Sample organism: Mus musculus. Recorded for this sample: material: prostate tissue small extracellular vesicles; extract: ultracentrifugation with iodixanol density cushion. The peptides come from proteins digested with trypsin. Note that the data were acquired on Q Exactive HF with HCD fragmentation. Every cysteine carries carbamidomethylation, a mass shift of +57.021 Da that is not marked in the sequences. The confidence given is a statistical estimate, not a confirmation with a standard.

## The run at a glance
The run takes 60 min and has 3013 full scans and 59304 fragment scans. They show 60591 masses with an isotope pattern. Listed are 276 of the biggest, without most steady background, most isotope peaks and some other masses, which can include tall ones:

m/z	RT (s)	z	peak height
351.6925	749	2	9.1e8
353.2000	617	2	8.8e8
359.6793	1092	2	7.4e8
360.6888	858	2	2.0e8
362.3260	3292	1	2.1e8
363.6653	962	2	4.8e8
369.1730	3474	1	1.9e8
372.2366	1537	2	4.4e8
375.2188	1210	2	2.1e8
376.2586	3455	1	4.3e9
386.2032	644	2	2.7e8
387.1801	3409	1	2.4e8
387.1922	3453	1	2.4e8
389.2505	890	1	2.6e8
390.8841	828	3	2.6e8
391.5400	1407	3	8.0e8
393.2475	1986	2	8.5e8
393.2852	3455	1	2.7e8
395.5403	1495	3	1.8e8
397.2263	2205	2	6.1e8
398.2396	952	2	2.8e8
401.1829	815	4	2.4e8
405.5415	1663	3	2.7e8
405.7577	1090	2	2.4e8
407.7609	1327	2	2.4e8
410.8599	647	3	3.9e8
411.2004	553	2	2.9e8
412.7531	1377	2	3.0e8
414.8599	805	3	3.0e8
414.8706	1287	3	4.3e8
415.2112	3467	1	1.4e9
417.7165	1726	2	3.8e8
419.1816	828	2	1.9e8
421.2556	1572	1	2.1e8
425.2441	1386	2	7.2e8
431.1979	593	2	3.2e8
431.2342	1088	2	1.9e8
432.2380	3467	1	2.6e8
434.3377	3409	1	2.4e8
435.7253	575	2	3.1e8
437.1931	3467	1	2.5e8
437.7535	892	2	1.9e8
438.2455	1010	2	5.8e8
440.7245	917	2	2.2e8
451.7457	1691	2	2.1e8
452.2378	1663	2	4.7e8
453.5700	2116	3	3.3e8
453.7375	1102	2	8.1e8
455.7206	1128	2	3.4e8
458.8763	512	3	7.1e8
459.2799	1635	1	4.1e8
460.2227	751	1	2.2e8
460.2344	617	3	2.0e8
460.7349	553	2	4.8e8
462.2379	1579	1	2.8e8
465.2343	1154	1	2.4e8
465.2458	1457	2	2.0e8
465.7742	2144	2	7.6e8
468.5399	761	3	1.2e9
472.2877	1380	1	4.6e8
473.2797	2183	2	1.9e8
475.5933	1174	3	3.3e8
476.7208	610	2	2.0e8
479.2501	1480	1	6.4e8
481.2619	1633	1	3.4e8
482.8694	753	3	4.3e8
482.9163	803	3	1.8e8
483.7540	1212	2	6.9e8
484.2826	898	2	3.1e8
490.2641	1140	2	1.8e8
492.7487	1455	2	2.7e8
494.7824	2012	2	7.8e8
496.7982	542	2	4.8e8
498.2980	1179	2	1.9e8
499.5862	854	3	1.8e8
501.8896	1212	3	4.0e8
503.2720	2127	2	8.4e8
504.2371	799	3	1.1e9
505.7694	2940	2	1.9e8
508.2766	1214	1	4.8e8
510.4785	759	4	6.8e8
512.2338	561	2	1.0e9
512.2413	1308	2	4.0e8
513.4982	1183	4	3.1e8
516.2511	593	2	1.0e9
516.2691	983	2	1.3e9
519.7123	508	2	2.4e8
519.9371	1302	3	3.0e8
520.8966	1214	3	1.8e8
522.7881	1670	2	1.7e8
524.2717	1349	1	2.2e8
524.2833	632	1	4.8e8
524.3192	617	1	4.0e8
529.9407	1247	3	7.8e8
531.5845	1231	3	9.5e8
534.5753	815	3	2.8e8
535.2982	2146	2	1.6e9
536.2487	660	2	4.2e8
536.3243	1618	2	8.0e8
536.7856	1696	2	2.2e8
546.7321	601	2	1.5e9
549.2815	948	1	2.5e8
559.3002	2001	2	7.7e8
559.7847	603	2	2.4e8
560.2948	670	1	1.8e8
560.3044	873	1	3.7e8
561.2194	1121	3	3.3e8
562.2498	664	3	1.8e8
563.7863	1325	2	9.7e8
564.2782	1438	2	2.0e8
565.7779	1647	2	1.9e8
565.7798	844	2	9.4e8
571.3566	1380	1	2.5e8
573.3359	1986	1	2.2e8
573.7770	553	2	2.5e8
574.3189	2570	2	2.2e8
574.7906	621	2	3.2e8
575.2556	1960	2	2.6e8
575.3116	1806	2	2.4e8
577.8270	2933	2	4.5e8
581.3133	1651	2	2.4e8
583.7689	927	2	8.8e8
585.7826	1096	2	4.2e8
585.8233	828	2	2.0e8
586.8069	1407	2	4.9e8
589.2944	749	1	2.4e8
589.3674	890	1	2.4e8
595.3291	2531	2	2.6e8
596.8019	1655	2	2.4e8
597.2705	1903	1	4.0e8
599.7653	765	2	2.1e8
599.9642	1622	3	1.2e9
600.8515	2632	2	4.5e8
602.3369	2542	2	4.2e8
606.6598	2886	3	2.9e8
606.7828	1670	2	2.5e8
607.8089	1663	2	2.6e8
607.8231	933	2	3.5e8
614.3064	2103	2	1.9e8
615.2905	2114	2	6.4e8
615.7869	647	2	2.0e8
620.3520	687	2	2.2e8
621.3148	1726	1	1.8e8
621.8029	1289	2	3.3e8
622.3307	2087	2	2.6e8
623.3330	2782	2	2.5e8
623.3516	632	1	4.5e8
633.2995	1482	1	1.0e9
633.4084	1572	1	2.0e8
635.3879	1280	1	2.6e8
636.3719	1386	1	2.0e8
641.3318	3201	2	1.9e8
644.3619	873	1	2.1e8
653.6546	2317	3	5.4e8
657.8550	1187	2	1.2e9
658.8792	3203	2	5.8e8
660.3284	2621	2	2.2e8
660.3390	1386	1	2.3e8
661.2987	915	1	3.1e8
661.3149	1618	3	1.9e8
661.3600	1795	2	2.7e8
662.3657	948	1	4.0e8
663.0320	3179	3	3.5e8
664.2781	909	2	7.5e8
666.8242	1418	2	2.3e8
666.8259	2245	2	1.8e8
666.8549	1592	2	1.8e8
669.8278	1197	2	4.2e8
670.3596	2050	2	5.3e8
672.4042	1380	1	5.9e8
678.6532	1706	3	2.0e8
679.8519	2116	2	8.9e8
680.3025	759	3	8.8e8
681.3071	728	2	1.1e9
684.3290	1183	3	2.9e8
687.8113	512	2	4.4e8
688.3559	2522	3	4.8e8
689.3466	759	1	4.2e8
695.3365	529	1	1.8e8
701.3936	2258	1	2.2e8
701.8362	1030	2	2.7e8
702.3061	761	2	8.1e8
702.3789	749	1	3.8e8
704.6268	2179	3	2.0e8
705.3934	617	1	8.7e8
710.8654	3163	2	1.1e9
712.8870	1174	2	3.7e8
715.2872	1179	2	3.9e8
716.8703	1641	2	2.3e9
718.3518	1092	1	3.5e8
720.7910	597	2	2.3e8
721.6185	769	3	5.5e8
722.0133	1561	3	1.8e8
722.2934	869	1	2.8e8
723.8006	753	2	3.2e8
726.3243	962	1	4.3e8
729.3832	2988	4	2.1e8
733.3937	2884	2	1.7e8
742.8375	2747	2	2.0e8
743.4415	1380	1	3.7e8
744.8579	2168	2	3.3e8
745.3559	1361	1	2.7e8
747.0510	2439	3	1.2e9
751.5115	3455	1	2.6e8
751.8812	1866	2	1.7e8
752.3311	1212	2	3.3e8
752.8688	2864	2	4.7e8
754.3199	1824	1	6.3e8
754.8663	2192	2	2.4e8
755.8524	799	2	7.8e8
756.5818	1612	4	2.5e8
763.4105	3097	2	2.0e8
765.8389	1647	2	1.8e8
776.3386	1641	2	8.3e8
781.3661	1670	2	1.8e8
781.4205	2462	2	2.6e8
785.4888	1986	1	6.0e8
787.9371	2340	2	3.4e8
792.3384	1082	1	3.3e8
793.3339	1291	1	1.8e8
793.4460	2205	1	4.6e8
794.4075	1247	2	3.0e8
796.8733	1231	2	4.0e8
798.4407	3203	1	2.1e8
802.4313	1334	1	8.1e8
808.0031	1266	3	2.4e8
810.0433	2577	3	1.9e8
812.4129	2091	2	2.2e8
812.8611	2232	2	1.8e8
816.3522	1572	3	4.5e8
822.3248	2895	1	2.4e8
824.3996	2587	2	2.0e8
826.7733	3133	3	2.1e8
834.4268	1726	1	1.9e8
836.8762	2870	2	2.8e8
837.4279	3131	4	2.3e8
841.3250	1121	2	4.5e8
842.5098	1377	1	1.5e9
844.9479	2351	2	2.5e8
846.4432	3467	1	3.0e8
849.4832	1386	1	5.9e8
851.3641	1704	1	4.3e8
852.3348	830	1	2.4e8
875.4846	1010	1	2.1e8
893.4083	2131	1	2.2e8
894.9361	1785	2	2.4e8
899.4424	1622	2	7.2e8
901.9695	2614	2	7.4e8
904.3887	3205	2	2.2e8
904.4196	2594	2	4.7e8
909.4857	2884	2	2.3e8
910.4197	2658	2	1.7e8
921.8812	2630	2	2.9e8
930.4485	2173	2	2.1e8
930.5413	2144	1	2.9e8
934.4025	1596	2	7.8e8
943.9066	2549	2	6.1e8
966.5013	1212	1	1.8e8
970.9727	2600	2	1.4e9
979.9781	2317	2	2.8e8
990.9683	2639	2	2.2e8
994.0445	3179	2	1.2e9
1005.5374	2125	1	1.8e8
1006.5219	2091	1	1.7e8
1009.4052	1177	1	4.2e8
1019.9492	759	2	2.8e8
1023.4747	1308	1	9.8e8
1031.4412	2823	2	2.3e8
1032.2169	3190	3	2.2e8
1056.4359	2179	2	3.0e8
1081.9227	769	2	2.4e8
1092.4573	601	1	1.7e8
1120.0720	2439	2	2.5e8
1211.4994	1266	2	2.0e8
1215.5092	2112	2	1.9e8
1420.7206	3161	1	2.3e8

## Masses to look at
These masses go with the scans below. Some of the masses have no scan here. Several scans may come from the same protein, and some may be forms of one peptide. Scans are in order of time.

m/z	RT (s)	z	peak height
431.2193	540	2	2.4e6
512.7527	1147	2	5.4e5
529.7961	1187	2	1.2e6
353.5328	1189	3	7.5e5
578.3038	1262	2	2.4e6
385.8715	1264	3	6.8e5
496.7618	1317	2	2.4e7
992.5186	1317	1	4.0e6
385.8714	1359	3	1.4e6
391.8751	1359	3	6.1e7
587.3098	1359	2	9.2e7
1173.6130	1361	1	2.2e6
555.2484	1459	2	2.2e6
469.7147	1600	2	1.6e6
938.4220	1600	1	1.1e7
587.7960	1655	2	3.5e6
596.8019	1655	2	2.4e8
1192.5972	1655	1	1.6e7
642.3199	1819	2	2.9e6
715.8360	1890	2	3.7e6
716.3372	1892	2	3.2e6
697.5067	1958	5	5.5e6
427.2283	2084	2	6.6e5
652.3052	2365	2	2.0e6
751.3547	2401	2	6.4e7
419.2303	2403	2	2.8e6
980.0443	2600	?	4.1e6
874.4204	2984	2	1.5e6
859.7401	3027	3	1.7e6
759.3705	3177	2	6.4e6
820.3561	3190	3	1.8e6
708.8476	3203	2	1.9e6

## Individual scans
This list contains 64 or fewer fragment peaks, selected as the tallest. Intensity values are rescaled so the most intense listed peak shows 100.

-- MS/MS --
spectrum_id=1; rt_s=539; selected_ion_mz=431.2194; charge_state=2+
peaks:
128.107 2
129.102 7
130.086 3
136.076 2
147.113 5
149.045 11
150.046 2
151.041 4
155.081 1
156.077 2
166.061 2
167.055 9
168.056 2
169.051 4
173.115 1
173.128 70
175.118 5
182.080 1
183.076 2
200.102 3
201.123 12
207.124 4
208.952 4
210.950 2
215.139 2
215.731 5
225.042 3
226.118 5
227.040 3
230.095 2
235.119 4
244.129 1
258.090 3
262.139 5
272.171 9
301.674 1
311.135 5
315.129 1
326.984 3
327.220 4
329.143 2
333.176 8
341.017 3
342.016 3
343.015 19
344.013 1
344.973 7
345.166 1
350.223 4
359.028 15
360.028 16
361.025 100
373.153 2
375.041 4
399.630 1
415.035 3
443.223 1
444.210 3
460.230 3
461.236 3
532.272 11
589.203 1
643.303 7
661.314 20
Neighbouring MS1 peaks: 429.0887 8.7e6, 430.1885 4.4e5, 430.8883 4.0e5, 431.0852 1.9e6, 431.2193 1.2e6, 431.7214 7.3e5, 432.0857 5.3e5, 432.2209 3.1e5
Peak annotations:
a2	173.128
y6	661.314
b2	201.123
y5	532.272
y3	333.176
y1-H2O	129.102
y6-H2O	643.303
y2	262.139
internal-EAQ-H2O	311.135
y1	147.113
y4-NH3	444.210
y4	461.236
y1-NH3	130.086
internal-EAQ	329.143
y4-H2O	443.223
internal-QAD	315.129
y2-H2O	244.129
First choice: SLEAQADK
ID confidence: secure
Source protein: Tropomyosin beta chain (Tpm2, P58774)

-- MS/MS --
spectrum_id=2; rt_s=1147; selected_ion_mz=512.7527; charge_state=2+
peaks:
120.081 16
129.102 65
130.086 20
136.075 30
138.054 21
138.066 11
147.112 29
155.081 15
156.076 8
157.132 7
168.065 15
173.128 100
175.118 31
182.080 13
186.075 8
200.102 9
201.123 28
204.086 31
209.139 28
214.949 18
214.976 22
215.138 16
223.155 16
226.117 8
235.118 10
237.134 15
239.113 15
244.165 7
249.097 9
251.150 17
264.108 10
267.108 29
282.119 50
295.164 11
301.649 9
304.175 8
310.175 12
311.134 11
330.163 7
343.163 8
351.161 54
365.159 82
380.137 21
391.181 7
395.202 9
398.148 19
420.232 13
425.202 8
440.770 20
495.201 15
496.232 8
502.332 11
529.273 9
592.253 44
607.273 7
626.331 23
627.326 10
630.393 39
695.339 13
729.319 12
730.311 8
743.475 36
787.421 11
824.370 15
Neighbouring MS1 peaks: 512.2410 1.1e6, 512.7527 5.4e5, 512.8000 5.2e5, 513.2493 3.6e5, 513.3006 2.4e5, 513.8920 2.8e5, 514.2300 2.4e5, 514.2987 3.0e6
Against scan 1, the neutral mass is about 163.07 Da heavier. Shared peaks include that scan's b2. Shifted by that mass: scan 1's y1 to 310.175 (y2 here), y2 to 425.202 (y3 here), y3 to 496.232 (y4 here), y5 to 695.339 (y6 here), y6 to 824.370 (y7 here).
Peak annotations:
a2	173.128
imm(Y)	136.075
b2	201.123
y7	824.370
y1	182.080
y6	695.339
y2	310.175
y3	425.202
y4	496.232
b3	330.163
y5-NH3	607.273
First choice: SLEAQADKY
ID confidence: probable
Source protein: Tropomyosin beta chain (Tpm2, P58774)

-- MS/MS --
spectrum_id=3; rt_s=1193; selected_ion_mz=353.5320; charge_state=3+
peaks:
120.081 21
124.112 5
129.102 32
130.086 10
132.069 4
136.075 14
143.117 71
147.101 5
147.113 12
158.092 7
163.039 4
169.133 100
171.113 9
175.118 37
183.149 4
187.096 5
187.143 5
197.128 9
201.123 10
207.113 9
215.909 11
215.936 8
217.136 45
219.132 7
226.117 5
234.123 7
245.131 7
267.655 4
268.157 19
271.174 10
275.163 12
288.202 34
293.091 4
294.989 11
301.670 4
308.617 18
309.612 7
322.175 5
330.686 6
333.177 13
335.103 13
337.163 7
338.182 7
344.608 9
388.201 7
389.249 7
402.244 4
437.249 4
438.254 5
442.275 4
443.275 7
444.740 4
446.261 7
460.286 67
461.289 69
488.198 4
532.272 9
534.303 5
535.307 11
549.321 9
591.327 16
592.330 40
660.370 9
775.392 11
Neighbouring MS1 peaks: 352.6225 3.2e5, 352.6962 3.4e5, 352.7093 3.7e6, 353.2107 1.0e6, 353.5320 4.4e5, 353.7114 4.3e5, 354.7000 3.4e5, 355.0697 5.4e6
Peak annotations:
a2	143.117
y1	175.118
y2	288.202
y6	775.392
y2-NH3	271.174
y5	660.370
b2	171.113
y4	532.272
y6 2+	388.201
y1-NH3	158.092
y5 2+	330.686
y5-NH3 2+	322.175
y7 2+	444.740
internal-DKED	488.198
First choice: GIIDKEDLR
ID confidence: secure
Source protein: Myosin regulatory light chain 11 (Myl11, P97457)

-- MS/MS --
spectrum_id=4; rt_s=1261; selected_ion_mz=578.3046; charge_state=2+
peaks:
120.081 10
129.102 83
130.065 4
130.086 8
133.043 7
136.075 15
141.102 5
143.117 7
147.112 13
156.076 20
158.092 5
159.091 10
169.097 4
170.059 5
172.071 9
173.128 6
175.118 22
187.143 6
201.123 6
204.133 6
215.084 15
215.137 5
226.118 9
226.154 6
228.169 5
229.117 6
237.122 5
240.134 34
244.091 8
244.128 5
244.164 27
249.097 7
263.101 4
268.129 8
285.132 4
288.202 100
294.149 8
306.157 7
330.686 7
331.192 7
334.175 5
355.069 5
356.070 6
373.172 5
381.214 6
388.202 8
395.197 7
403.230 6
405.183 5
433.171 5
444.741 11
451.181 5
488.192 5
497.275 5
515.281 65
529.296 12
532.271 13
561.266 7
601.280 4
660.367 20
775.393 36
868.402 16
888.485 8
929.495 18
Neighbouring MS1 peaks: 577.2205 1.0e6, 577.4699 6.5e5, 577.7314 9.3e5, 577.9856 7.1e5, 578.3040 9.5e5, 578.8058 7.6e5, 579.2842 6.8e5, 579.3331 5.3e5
Relative to scan 3, this peptide measures about 97.02 Da heavier. Shared peaks include that scan's y1, y2, y4, y5, y5 2+, y6, y6 2+ and y7 2+. Shifted by that mass: scan 3's b2 to 268.129 (b3 here).
Peak annotations:
y2	288.202
y6	775.393
a3	240.134
y1	175.118
y5	660.367
b8	868.402
y4	532.271
y7 2+	444.741
b3	268.129
y6 2+	388.202
y7	888.485
y5 2+	330.686
y3	403.230
b4	381.214
y1-NH3	158.092
internal-DKE	373.172
First choice: D(-h2o)GIIDKEDLR
ID confidence: probable
Source protein: Myosin regulatory light chain 11 (Myl11, P97457)

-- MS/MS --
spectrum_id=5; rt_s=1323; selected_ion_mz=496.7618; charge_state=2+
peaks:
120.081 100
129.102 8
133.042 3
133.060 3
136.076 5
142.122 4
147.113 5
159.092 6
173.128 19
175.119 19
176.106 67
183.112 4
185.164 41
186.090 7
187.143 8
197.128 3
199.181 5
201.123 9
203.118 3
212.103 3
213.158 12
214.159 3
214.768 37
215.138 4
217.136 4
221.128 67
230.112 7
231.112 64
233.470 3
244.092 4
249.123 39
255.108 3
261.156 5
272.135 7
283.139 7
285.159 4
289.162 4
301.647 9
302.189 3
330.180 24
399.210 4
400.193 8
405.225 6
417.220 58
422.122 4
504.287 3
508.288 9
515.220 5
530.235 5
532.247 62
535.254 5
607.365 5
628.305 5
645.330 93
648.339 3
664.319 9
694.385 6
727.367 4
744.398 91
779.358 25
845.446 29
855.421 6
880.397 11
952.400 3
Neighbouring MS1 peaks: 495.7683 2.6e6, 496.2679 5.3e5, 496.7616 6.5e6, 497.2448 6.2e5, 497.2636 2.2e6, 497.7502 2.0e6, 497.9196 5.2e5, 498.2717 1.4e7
Peak annotations:
imm(F)	120.081
y5	645.330
y6	744.398
a2	221.128
b2-H2O	231.112
y4	532.247
y3	417.220
internal-VI-CO	185.164
b2	249.123
y7	845.446
b3-H2O	330.180
y1	175.119
internal-TV-CO	173.128
internal-VI	213.158
internal-TV	201.123
y3-NH3	400.193
y2-NH3	272.135
y4-NH3	515.220
y5-NH3	628.305
internal-DQ	244.092
internal-TV-H2O	183.112
y6-NH3	727.367
y2	289.162
y3-H2O	399.210
First choice: FTVIDQNR
ID confidence: secure
Source protein: Myosin regulatory light chain 11 (Myl11, P97457)

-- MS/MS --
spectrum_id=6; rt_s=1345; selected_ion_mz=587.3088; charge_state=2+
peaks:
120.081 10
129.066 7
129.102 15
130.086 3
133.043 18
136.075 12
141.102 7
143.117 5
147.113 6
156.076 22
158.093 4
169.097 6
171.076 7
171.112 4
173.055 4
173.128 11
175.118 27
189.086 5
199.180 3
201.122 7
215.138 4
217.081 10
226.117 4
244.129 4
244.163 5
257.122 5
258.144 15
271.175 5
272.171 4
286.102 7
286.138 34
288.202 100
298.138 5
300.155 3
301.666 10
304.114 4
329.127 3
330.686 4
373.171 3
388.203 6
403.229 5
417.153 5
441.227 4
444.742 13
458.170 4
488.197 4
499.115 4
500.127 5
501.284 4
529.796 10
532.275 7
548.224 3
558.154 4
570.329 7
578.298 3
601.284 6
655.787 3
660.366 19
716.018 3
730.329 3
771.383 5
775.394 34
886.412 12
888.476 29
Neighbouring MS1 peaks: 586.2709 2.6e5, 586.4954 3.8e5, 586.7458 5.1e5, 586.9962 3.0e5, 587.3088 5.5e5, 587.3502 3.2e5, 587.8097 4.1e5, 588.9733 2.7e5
Compared with scan 4, the neutral mass is about 18.01 Da heavier. The peaks in common include that scan's y3, y4, y5, y5 2+, y6, y6 2+, y7 and y7 2+. Shifted by that mass: scan 4's b3 to 286.138, b8 to 886.412.
Peak annotations:
y2	288.202
b3	286.138
y6	775.394
y7	888.476
y1	175.118
y5	660.366
a3	258.144
y7 2+	444.742
b8	886.412
y9 2+	529.796
y4	532.275
y6 2+	388.203
y3	403.229
internal-GI-CO	143.117
y2-NH3	271.175
b7	771.383
internal-DKED	488.197
b2	173.055
y1-NH3	158.093
internal-GI	171.112
y5 2+	330.686
internal-DK	244.129
y8 2+	501.284
prec-H2O 2+	578.298
internal-DKE	373.171
First choice: DGIIDKEDLR
ID confidence: secure
Source protein: Myosin regulatory light chain 11 (Myl11, P97457)

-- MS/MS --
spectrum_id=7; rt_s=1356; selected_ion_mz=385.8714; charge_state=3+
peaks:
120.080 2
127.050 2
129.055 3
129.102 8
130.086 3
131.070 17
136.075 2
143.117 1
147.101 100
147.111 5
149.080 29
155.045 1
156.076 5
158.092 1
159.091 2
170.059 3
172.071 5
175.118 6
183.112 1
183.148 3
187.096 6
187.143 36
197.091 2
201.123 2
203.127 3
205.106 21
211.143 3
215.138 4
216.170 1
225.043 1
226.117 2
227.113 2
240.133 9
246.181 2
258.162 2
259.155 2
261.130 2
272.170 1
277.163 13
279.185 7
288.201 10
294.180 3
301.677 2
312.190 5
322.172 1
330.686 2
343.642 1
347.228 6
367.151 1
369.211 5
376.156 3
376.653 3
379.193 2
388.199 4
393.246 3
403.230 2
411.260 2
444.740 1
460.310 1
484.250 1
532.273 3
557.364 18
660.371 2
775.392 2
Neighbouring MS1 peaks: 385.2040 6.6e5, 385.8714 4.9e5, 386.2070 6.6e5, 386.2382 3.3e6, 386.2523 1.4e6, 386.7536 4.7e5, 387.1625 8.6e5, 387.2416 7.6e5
Peak annotations:
y2	288.201
a3	240.133
y1	175.118
y6 2+	388.199
y4	532.273
y5 2+	330.686
a2	127.050
y5	660.371
y6	775.392
y3	403.230
y6-H2O 2+	379.193
y5-NH3 2+	322.172
y7 2+	444.740
y1-NH3	158.092
b2	155.045
First choice: D(-h2o)GIIDKEDLR
ID confidence: uncertain
Source protein: Myosin regulatory light chain 11 (Myl11, P97457), if the peptide is right

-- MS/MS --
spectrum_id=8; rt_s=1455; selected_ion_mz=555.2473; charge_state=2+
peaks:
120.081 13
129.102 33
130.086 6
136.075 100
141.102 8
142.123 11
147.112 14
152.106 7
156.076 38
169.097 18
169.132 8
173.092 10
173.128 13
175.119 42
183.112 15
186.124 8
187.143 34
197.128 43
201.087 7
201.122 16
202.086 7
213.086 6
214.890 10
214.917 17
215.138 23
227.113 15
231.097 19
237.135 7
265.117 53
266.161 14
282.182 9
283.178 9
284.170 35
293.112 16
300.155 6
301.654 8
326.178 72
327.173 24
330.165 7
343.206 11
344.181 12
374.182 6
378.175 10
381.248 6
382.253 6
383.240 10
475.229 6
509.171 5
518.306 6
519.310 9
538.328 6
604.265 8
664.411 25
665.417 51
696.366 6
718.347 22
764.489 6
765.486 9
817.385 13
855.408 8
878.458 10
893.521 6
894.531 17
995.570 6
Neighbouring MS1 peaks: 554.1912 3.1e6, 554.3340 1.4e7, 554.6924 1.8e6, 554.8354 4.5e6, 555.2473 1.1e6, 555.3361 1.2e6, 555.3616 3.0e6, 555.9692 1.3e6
Peak annotations:
imm(Y)	136.075
a2	265.117
y1	156.076
b2	293.112
y2	227.113
imm(F)	120.081
y8	817.385
y5	604.265
internal-VET	330.165
y4	475.229
y3	374.182
First choice: YEGGVETFAH
ID confidence: probable
Source protein: Alpha-1-acid glycoprotein 1 (Orm1, Q60590)

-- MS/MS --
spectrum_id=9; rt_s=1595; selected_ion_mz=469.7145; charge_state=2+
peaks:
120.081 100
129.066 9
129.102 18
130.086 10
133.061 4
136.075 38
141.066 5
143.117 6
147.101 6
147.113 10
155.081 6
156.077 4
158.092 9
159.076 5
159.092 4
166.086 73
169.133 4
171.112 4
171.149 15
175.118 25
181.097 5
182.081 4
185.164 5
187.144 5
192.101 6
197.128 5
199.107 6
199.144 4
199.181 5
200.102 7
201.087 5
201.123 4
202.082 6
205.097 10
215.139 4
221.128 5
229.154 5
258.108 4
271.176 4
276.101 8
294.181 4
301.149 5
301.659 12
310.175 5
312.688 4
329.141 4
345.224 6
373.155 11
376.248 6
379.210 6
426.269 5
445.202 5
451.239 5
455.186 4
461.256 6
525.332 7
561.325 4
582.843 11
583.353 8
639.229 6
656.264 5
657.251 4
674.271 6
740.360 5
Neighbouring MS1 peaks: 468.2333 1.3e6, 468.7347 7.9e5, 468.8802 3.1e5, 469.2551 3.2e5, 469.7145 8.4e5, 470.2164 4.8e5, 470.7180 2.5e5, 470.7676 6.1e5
Peak annotations:
imm(F)	120.081
y1	166.086
b2	129.066
b3	200.102
b8	674.271
a4	301.149
b8-H2O	656.264
b4	329.141
internal-GAE	258.108
b6-H2O	455.186
b8-NH3	657.251
First choice: AGAEGSSNVF
ID confidence: secure
Source protein: Myosin regulatory light chain 11 (Myl11, P97457)

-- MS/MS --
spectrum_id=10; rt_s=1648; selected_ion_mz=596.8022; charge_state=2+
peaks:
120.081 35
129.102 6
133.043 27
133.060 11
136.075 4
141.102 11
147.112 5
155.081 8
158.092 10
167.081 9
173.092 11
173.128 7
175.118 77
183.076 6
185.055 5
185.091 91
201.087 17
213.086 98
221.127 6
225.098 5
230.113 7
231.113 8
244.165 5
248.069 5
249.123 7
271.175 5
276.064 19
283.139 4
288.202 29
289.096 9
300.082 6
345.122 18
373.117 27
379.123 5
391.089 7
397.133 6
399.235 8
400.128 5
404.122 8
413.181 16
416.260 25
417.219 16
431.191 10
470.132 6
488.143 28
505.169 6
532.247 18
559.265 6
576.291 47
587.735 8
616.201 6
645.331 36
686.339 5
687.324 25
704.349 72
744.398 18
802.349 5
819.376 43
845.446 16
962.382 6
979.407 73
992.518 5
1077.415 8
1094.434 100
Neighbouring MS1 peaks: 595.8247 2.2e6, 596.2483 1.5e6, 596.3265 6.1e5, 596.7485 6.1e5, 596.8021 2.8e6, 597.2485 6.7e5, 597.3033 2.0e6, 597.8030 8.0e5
Compared with scan 5, this peptide measures about 200.08 Da heavier. Recurring here: scan 5's y1, y3, y4, y5, y6 and y7.
Peak annotations:
y1	175.118
y5	645.331
imm(F)	120.081
y6	744.398
y4	532.247
b2	201.087
y3	417.219
y7	845.446
a2	173.092
b4-H2O	431.191
y1-NH3	158.092
b2-H2O	183.076
y8	992.518
First choice: EAFTVIDQNR
ID confidence: secure
Source protein: Myosin regulatory light chain 11 (Myl11, P97457)

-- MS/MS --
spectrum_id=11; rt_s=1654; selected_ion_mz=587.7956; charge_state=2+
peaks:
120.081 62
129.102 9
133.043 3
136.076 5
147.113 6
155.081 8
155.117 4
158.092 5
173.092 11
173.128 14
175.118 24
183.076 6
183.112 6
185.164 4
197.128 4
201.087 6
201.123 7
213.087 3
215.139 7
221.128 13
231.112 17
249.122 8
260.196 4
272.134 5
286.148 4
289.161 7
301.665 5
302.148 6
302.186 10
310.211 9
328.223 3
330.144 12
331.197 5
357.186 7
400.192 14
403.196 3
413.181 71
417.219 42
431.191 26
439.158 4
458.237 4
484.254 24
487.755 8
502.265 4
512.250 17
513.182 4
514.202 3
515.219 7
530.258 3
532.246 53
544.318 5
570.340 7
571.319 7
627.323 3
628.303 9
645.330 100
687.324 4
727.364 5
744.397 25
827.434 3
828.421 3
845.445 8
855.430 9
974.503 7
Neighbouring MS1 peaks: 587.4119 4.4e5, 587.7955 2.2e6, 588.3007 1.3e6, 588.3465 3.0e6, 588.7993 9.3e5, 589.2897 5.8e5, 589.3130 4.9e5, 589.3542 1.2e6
Peak annotations:
y5	645.330
b4-H2O	413.181
imm(F)	120.081
y4	532.246
y3	417.219
b4	431.191
y6	744.397
y1	175.118
b5-H2O	512.250
internal-FT(-h2o)	231.112
y3-NH3	400.192
b3-H2O	330.144
a2	173.092
y5-NH3	628.303
y8 2+	487.755
y4-NH3	515.219
y2	289.161
y8	974.503
internal-AFT(-h2o)	302.148
b2-H2O	183.076
internal-T(-h2o)V	183.112
b2	201.087
y6-NH3	727.364
y1-NH3	158.092
y2-NH3	272.134
a5	502.265
internal-T(-h2o)V-CO	155.117
b5	530.258
a4	403.196
y7	827.434
y5-H2O	627.323
First choice: EAFT(-h2o)VIDQNR
ID confidence: outside chance
Source protein: Myosin regulatory light chain 11 (Myl11, P97457), if the peptide is right

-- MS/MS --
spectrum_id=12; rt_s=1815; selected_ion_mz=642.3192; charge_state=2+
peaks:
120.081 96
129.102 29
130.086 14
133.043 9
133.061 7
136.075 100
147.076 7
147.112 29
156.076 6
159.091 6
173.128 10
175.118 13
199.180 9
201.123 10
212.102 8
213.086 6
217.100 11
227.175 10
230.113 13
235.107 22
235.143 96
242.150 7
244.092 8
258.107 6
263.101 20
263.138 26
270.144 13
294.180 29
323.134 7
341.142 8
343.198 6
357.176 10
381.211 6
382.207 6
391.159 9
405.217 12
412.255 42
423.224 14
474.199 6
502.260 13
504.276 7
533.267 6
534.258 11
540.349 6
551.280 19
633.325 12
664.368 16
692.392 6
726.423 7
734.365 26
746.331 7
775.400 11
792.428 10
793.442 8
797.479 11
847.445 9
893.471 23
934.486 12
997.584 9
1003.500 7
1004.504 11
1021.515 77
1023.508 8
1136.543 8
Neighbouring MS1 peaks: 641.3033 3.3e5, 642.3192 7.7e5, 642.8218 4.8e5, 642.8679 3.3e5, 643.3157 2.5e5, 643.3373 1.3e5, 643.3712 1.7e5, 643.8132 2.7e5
Peak annotations:
imm(F)	120.081
y8	1021.515
y2	294.180
y1-H2O	129.102
y1	147.112
y7	893.471
a2	235.107
b2	263.101
y4	551.280
y5	664.368
y3	423.224
y1-NH3	130.086
internal-QT	230.113
y8-H2O 2+	502.260
y3-H2O	405.217
y8-NH3	1004.504
y4-NH3	534.258
y6-NH3	775.400
y6	792.428
b3	391.159
y9	1136.543
internal-DQ	244.092
internal-QT-H2O	212.102
internal-QI	242.150
y4-H2O	533.267
b4-H2O	474.199
internal-TQI	343.198
internal-QE	258.107
First choice: FDQTQIQEFK
ID confidence: secure
Source protein: Myosin regulatory light chain 11 (Myl11, P97457)

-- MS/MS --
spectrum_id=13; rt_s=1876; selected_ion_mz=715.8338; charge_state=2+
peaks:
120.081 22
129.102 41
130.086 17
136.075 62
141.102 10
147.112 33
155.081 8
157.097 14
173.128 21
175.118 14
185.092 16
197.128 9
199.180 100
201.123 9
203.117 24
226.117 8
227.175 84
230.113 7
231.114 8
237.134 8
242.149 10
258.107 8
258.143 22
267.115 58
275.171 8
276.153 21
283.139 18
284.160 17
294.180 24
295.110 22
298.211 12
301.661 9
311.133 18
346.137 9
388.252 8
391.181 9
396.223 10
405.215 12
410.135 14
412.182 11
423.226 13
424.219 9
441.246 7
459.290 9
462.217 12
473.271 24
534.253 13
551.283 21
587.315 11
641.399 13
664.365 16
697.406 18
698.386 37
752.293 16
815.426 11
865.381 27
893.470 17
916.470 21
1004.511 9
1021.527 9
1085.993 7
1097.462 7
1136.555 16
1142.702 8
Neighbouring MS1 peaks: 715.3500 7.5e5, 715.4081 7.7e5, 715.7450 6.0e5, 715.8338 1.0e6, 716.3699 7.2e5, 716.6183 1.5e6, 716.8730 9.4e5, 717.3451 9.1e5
Against scan 12, the neutral mass is about 147.03 Da heavier. Recurring here: scan 12's y1, y2, y3, y4, y5, y7, y8 and y9. Moved by the same mass: scan 12's b2 to 410.135 (b3 here).
Peak annotations:
a2	267.115
y1-H2O	129.102
y1	147.112
y2	294.180
imm(F)	120.081
b2	295.110
y4	551.283
y1-NH3	130.086
y7	893.470
y5	664.365
y9	1136.555
b3	410.135
y3	423.226
y4-NH3	534.253
y3-H2O	405.215
b3-CH4SO	346.137
y8	1021.527
y8-NH3	1004.511
b2-CH4SO	231.114
First choice: M(ox)FDQTQIQEFK
ID confidence: secure
Source protein: Myosin regulatory light chain 11 (Myl11, P97457)

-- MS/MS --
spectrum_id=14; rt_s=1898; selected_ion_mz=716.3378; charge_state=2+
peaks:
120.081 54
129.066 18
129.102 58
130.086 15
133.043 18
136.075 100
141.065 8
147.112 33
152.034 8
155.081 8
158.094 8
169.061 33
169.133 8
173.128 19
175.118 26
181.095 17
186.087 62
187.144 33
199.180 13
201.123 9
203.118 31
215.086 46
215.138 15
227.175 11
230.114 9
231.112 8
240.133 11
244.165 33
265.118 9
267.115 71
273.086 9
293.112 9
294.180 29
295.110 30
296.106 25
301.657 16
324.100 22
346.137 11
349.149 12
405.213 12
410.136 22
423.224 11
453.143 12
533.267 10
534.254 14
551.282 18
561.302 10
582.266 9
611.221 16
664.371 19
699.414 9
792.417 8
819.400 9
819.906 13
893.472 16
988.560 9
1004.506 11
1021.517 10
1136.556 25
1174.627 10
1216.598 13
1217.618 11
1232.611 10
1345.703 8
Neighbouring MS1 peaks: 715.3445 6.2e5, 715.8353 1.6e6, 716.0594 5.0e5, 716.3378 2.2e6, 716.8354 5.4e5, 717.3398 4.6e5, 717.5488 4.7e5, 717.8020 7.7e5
Peak annotations:
a2	267.115
y1-H2O	129.102
imm(F)	120.081
y1	147.112
b2	295.110
y2	294.180
y9	1136.556
b3	410.136
y5	664.371
y4	551.282
y7	893.472
y1-NH3	130.086
y4-NH3	534.254
y3-H2O	405.213
y3	423.224
b3-CH4SO	346.137
y8-NH3	1004.506
y8	1021.517
y4-H2O	533.267
y6	792.417
b2-CH4SO	231.112
First choice: M(ox)FDQTQIQEFK selected as M+1
ID confidence: secure
Source protein: Myosin regulatory light chain 11 (Myl11, P97457)

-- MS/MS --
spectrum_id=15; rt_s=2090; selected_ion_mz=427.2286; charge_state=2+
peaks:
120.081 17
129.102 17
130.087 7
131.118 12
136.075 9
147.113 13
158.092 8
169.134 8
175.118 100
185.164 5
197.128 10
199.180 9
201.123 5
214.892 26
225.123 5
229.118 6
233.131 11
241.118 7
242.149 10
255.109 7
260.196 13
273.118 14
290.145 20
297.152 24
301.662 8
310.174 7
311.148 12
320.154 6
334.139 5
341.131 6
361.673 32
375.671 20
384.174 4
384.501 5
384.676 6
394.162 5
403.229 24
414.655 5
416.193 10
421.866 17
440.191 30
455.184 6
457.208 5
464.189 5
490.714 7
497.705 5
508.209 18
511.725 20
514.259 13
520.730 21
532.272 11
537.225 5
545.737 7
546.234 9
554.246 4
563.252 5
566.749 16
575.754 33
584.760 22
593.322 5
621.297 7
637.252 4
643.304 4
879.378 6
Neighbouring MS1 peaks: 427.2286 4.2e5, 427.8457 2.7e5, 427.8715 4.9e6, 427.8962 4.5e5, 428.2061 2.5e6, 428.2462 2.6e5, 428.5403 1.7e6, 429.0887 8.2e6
Peak annotations:
y1-H2O	129.102
imm(F)	120.081
y1	147.113
y2	260.196
a2	233.131
b2-CH4SO	197.128
y1-NH3	130.087
y5	593.322
First choice: M(ox)LAFDLK
ID confidence: uncertain
Source protein: Alpha-1-acid glycoprotein 1 (Orm1, Q60590) (or a close relative), if the peptide is right

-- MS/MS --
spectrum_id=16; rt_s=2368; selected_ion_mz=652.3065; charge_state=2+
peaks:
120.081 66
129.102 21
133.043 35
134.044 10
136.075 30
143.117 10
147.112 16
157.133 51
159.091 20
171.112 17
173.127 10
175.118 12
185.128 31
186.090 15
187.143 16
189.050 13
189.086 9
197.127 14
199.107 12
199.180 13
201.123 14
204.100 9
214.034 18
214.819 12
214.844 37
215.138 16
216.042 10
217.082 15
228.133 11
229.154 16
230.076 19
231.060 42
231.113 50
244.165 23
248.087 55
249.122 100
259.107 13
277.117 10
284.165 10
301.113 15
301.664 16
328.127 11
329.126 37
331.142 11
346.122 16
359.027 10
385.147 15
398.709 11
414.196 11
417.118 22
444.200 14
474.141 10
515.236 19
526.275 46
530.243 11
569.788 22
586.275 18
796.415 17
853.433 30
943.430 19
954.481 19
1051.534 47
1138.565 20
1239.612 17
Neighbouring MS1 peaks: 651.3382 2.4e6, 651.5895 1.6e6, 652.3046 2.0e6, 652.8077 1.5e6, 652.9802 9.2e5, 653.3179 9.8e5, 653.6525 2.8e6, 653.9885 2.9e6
Peak annotations:
y2	248.087
a2	157.133
y2-NH3	231.060
b2	185.128
a3	244.165
y2-H2O	230.076
b9	943.430
b5	530.243
y4-H2O	414.196
y1	134.044
First choice: AISEELDNALND
ID confidence: favoured
Source protein: Tropomyosin beta chain (Tpm2, P58774), if the peptide is right

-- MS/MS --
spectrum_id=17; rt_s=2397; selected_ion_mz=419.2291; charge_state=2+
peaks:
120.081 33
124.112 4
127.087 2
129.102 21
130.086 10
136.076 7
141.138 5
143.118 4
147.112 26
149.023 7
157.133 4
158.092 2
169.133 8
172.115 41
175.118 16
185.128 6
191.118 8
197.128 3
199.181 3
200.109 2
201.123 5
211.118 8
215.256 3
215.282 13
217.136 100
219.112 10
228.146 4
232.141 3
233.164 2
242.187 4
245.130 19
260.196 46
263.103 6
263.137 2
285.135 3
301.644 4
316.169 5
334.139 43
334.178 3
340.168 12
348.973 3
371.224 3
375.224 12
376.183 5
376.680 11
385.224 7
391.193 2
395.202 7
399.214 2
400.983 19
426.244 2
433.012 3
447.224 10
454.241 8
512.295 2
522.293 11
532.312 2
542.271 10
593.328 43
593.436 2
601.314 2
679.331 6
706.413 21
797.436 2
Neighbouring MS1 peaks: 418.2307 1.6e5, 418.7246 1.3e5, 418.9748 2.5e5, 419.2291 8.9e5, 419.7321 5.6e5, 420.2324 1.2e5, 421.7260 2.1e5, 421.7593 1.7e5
Peak annotations:
a2	217.136
y2	260.196
y5	593.328
internal-AFD	334.139
imm(F)	120.081
y1	147.112
y1-H2O	129.102
y6	706.413
b2	245.130
y3	375.224
y4	522.293
internal-AF	219.112
internal-LAFD	447.224
y1-NH3	130.086
internal-AF-CO	191.118
internal-FD	263.103
internal-LA	185.128
internal-FDL	376.183
b3	316.169
y2-H2O	242.187
internal-LA-CO	157.133
First choice: MLAFDLK
ID confidence: secure
Source protein: Alpha-1-acid glycoprotein 1 (Orm1, Q60590) (or a close relative)

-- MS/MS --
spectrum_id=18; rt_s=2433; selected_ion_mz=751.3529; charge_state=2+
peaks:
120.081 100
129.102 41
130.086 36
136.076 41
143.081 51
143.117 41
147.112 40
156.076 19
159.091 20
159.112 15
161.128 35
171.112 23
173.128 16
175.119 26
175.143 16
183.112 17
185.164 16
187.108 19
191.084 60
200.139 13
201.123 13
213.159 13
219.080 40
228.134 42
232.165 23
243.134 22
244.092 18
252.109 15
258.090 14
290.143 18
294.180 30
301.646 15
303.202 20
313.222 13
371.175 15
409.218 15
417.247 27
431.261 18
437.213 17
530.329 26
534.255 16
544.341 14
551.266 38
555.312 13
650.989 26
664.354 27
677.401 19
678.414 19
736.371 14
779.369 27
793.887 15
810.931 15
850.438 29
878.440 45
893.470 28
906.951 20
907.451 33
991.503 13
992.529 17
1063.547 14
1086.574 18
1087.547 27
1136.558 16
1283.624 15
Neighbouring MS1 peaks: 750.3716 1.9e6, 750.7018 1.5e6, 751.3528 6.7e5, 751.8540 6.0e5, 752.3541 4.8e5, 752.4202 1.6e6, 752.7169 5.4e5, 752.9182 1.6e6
Compared with scan 12, the neutral mass is about 218.07 Da heavier. Recurring here: scan 12's y1, y2, y7 and y9.
Peak annotations:
imm(F)	120.081
a2	191.084
y1-H2O	129.102
b2	219.080
y1	147.112
y1-NH3	130.086
y2	294.180
y7	893.470
y4-NH3	534.255
y9	1136.558
y10	1283.624
First choice: SMFDQTQIQEFK
ID confidence: secure
Source protein: Myosin regulatory light chain 11 (Myl11, P97457)

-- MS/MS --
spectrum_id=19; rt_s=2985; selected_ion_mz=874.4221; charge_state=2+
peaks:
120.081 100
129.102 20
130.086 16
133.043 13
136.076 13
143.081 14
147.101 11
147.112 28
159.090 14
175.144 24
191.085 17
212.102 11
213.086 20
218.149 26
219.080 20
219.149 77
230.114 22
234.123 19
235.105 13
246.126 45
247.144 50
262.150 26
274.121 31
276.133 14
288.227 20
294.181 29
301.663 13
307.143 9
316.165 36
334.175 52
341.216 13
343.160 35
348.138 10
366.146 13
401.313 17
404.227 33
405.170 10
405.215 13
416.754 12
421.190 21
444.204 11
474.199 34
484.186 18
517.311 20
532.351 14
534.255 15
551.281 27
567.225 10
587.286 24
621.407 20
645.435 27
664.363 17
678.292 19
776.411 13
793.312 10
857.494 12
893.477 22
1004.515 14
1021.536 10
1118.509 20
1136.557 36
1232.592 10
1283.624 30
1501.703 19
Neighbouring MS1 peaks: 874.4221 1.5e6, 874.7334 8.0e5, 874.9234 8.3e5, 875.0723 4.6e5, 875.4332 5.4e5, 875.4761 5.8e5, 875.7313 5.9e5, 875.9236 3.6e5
Relative to scan 18, the neutral mass is about 246.14 Da heavier. Recurring here: that scan's y1, y2, y7, y9 and y10.
Peak annotations:
imm(F)	120.081
a2	219.149
b3	334.175
b2	247.144
b3-H2O	316.165
y9	1136.557
y10	1283.624
y2	294.181
y1	147.112
y4	551.281
internal-QT	230.114
y7	893.477
y1-H2O	129.102
internal-SM	219.080
y12	1501.703
internal-SM-CO	191.085
y5	664.363
y1-NH3	130.086
y4-NH3	534.255
y3-H2O	405.215
internal-FSM	366.146
internal-QT-H2O	212.102
y8	1021.536
internal-FSM-H2O	348.138
First choice: VFSMFDQTQIQEFK
ID confidence: secure
Source protein: Myosin regulatory light chain 11 (Myl11, P97457)

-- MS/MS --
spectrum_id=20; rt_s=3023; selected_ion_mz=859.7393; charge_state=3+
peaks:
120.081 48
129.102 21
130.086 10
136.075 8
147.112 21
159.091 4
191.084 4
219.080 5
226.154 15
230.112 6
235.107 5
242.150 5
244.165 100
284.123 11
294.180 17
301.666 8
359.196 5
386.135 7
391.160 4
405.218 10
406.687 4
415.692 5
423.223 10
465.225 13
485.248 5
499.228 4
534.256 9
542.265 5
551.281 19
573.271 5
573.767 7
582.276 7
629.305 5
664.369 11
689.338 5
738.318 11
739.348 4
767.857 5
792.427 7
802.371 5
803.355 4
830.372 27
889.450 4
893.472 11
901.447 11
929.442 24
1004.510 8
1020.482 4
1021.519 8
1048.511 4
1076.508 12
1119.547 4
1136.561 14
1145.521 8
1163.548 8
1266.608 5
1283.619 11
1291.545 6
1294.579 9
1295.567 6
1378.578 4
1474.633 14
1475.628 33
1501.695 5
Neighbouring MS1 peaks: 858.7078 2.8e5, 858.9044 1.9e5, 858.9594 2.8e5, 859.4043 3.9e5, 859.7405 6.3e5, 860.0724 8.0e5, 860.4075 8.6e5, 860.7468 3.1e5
Against scan 19, this peptide measures about 829.37 Da heavier. The peaks in common include scan 19's y2, y4, y5, y7, y8, y9, y10 and y12. Shifted by that mass: scan 19's b2 to 1076.508 (b11 here), b3 to 1163.548 (b12 here).
Peak annotations:
imm(F)	120.081
b9	830.372
b10	929.442
y1	147.112
y1-H2O	129.102
y4	551.281
y2	294.180
y9	1136.561
b10 2+	465.225
b11	1076.508
y10	1283.619
y7	893.472
y5	664.369
a10	901.447
y3	423.223
y3-H2O	405.218
y1-NH3	130.086
y4-NH3	534.256
b13	1294.579
b12	1163.548
y8	1021.519
b12-H2O	1145.521
y8-NH3	1004.510
y6	792.427
b12-NH3 2+	573.767
b12 2+	582.276
internal-QT	230.112
y10-NH3	1266.608
internal-QI	242.150
internal-SM	219.080
b9 2+	415.692
b12-H2O 2+	573.271
b7	629.305
b5	485.248
y12	1501.695
internal-FS	235.107
b6	542.265
b9-H2O 2+	406.687
internal-SM-CO	191.084
internal-FDQ	391.160
a11	1048.511
First choice: RAGAEGSSNVFSMFDQTQIQEFK
ID confidence: secure
Source protein: Myosin regulatory light chain 11 (Myl11, P97457)

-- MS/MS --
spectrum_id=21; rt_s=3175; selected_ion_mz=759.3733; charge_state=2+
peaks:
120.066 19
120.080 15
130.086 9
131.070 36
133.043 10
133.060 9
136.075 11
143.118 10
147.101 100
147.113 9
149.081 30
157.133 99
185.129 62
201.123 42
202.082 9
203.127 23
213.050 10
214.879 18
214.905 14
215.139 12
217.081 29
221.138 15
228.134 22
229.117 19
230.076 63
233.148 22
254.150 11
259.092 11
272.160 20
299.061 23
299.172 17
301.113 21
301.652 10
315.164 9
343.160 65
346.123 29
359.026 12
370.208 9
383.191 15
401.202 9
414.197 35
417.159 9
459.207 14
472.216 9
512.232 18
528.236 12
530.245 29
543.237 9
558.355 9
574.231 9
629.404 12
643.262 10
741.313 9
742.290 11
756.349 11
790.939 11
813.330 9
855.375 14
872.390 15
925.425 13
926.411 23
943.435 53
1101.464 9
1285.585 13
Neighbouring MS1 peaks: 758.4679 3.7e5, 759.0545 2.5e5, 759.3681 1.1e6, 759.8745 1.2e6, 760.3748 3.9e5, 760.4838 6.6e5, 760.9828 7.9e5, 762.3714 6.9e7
Peak annotations:
a2	157.133
internal-LDN	343.160
b2	185.129
b9	943.435
internal-LDNA	414.197
internal-SEE	346.123
b5	530.245
b9-NH3	926.411
y2	233.148
internal-DNA	301.113
b3	272.160
y1	120.066
b5-H2O	512.232
internal-NAL	299.172
b8	872.390
b4-H2O	383.191
b8-NH3	855.375
internal-ISEE	459.207
b9-H2O	925.425
b12	1285.585
y2-H2O	215.139
b3-H2O	254.150
b4	401.202
First choice: AISEELDNALNDIT
ID confidence: secure
Source protein: Tropomyosin beta chain (Tpm2, P58774)

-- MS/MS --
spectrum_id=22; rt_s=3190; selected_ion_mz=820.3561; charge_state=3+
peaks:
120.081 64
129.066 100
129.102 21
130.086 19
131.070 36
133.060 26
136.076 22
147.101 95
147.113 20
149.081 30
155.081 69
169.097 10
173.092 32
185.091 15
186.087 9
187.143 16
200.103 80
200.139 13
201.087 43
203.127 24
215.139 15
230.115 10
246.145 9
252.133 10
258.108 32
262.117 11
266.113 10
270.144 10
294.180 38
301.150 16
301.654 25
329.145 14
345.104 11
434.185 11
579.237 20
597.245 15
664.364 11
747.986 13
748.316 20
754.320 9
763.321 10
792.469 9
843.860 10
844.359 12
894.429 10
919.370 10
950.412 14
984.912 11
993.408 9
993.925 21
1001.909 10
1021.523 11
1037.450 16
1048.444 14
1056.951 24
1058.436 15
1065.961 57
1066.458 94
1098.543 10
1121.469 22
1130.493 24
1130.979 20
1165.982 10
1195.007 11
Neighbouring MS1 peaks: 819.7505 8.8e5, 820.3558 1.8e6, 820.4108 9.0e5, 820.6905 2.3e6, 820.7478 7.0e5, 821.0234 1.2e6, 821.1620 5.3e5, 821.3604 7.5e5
Compared with scan 20, this peptide measures about 118.15 Da lighter. Shared peaks include that scan's y1, y2, y5 and y8.
Peak annotations:
b2	129.066
y18 2+ M+1	1066.458
b3	200.103
imm(F)	120.081
y18 2+	1065.961
y2	294.180
internal-GAE	258.108
y18-H2O 2+	1056.951
y19 2+	1130.493
b12-NH3	1121.469
y16 2+	993.925
y1-H2O	129.102
y1	147.113
y9-NH3 2+	579.237
y1-NH3	130.086
y17 2+	1037.450
a4	301.150
y15 2+	950.412
b4	329.145
y13 2+ M+1	844.359
y16-H2O 2+	984.912
y5	664.364
y8	1021.523
y20 2+	1165.982
y13 2+	843.860
First choice: AGAEGSSNVFSMFDQTQIQEFK and a calcium ion in place of two protons (+37.947 Da), position not fixed by the fragments
ID confidence: probable
Source protein: Myosin regulatory light chain 11 (Myl11, P97457)

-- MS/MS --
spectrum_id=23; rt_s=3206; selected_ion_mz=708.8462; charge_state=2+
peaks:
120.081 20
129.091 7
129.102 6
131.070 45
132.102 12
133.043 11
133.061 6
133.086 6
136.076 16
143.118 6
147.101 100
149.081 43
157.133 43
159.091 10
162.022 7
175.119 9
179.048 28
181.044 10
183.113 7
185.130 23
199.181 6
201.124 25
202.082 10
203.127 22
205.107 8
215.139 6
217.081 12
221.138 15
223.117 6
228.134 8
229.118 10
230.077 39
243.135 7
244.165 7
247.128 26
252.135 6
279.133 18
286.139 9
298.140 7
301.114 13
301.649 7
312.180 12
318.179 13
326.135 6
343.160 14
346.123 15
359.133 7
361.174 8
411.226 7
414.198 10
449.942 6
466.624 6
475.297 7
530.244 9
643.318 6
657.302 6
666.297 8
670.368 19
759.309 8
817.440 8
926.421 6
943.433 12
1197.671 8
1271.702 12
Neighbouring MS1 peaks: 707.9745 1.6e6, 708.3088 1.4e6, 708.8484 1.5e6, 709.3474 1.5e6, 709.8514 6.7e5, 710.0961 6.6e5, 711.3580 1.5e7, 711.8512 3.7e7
Against scan 21, this peptide measures about 101.05 Da lighter. The peaks in common include scan 21's b2, b5 and b9.
Peak annotations:
a2	157.133
y2	247.128
b2	185.130
y3-H2O	343.160
b9	943.433
y1	132.102
y2-H2O	229.118
b5	530.244
y3	361.174
a3	244.165
b9-NH3	926.421
b6	643.318
First choice: AISEELDNALNDI
ID confidence: secure
Source protein: Tropomyosin beta chain (Tpm2, P58774)

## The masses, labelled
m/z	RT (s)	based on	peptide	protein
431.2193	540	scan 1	SLEAQADK	Tpm2
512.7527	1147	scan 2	SLEAQADKY	Tpm2
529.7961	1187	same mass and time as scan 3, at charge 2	GIIDKEDLR	Myl11
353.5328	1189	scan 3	GIIDKEDLR	Myl11
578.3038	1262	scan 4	D(-h2o)GIIDKEDLR	Myl11
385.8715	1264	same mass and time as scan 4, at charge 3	D(-h2o)GIIDKEDLR	Myl11
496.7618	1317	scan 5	FTVIDQNR	Myl11
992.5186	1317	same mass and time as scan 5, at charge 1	FTVIDQNR	Myl11
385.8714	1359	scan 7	D(-h2o)GIIDKEDLR (only a guess)	Myl11, if the peptide is right
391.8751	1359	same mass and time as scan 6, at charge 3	DGIIDKEDLR	Myl11
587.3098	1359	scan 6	DGIIDKEDLR	Myl11
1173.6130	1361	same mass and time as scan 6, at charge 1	DGIIDKEDLR	Myl11
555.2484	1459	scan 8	YEGGVETFAH	Orm1
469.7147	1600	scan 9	AGAEGSSNVF	Myl11
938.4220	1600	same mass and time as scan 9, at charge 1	AGAEGSSNVF	Myl11
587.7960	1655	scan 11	EAFT(-h2o)VIDQNR (only a guess)	Myl11, if the peptide is right
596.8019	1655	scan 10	EAFTVIDQNR	Myl11
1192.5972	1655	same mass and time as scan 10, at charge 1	EAFTVIDQNR	Myl11
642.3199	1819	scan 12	FDQTQIQEFK	Myl11
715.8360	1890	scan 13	M(ox)FDQTQIQEFK	Myl11
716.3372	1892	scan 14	M(ox)FDQTQIQEFK selected as M+1	Myl11
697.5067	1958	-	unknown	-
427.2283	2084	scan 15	M(ox)LAFDLK (uncertain)	Orm1 (or a close relative), if the peptide is right
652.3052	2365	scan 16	AISEELDNALND (uncertain)	Tpm2, if the peptide is right
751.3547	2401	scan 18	SMFDQTQIQEFK	Myl11
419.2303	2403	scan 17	MLAFDLK	Orm1 (or a close relative)
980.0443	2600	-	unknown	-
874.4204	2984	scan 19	VFSMFDQTQIQEFK	Myl11
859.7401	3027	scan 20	RAGAEGSSNVFSMFDQTQIQEFK	Myl11
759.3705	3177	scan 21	AISEELDNALNDIT	Tpm2
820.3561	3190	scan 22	AGAEGSSNVFSMFDQTQIQEFK, carrying a calcium ion in place of two protons (+37.947 Da) at an undetermined site	Myl11
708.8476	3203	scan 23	AISEELDNALNDI	Tpm2

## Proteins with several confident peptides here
- Scans 1, 2, 21 and 23: 4 peptides of Tropomyosin beta chain (Tpm2, P58774). These scans cover residues 206-214 and 269-282 of its 284 residues. Scan 16 may belong here too.
- Scans 3, 4, 5, 6, 9, 10, 12, 13, 14, 18, 19, 20 and 22: 11 peptides of Myosin regulatory light chain 11 (Myl11, P97457). These scans cover residues 9-51 of its 169 residues. Scans 7 and 11 may belong here too.
- Scans 8 and 17: 2 peptides of Alpha-1-acid glycoprotein 1 (Orm1, Q60590). These scans cover residues 110-119 and 130-136 of its 207 residues. 1 of the peptides could also come from a close relative. Scan 15 may belong here too.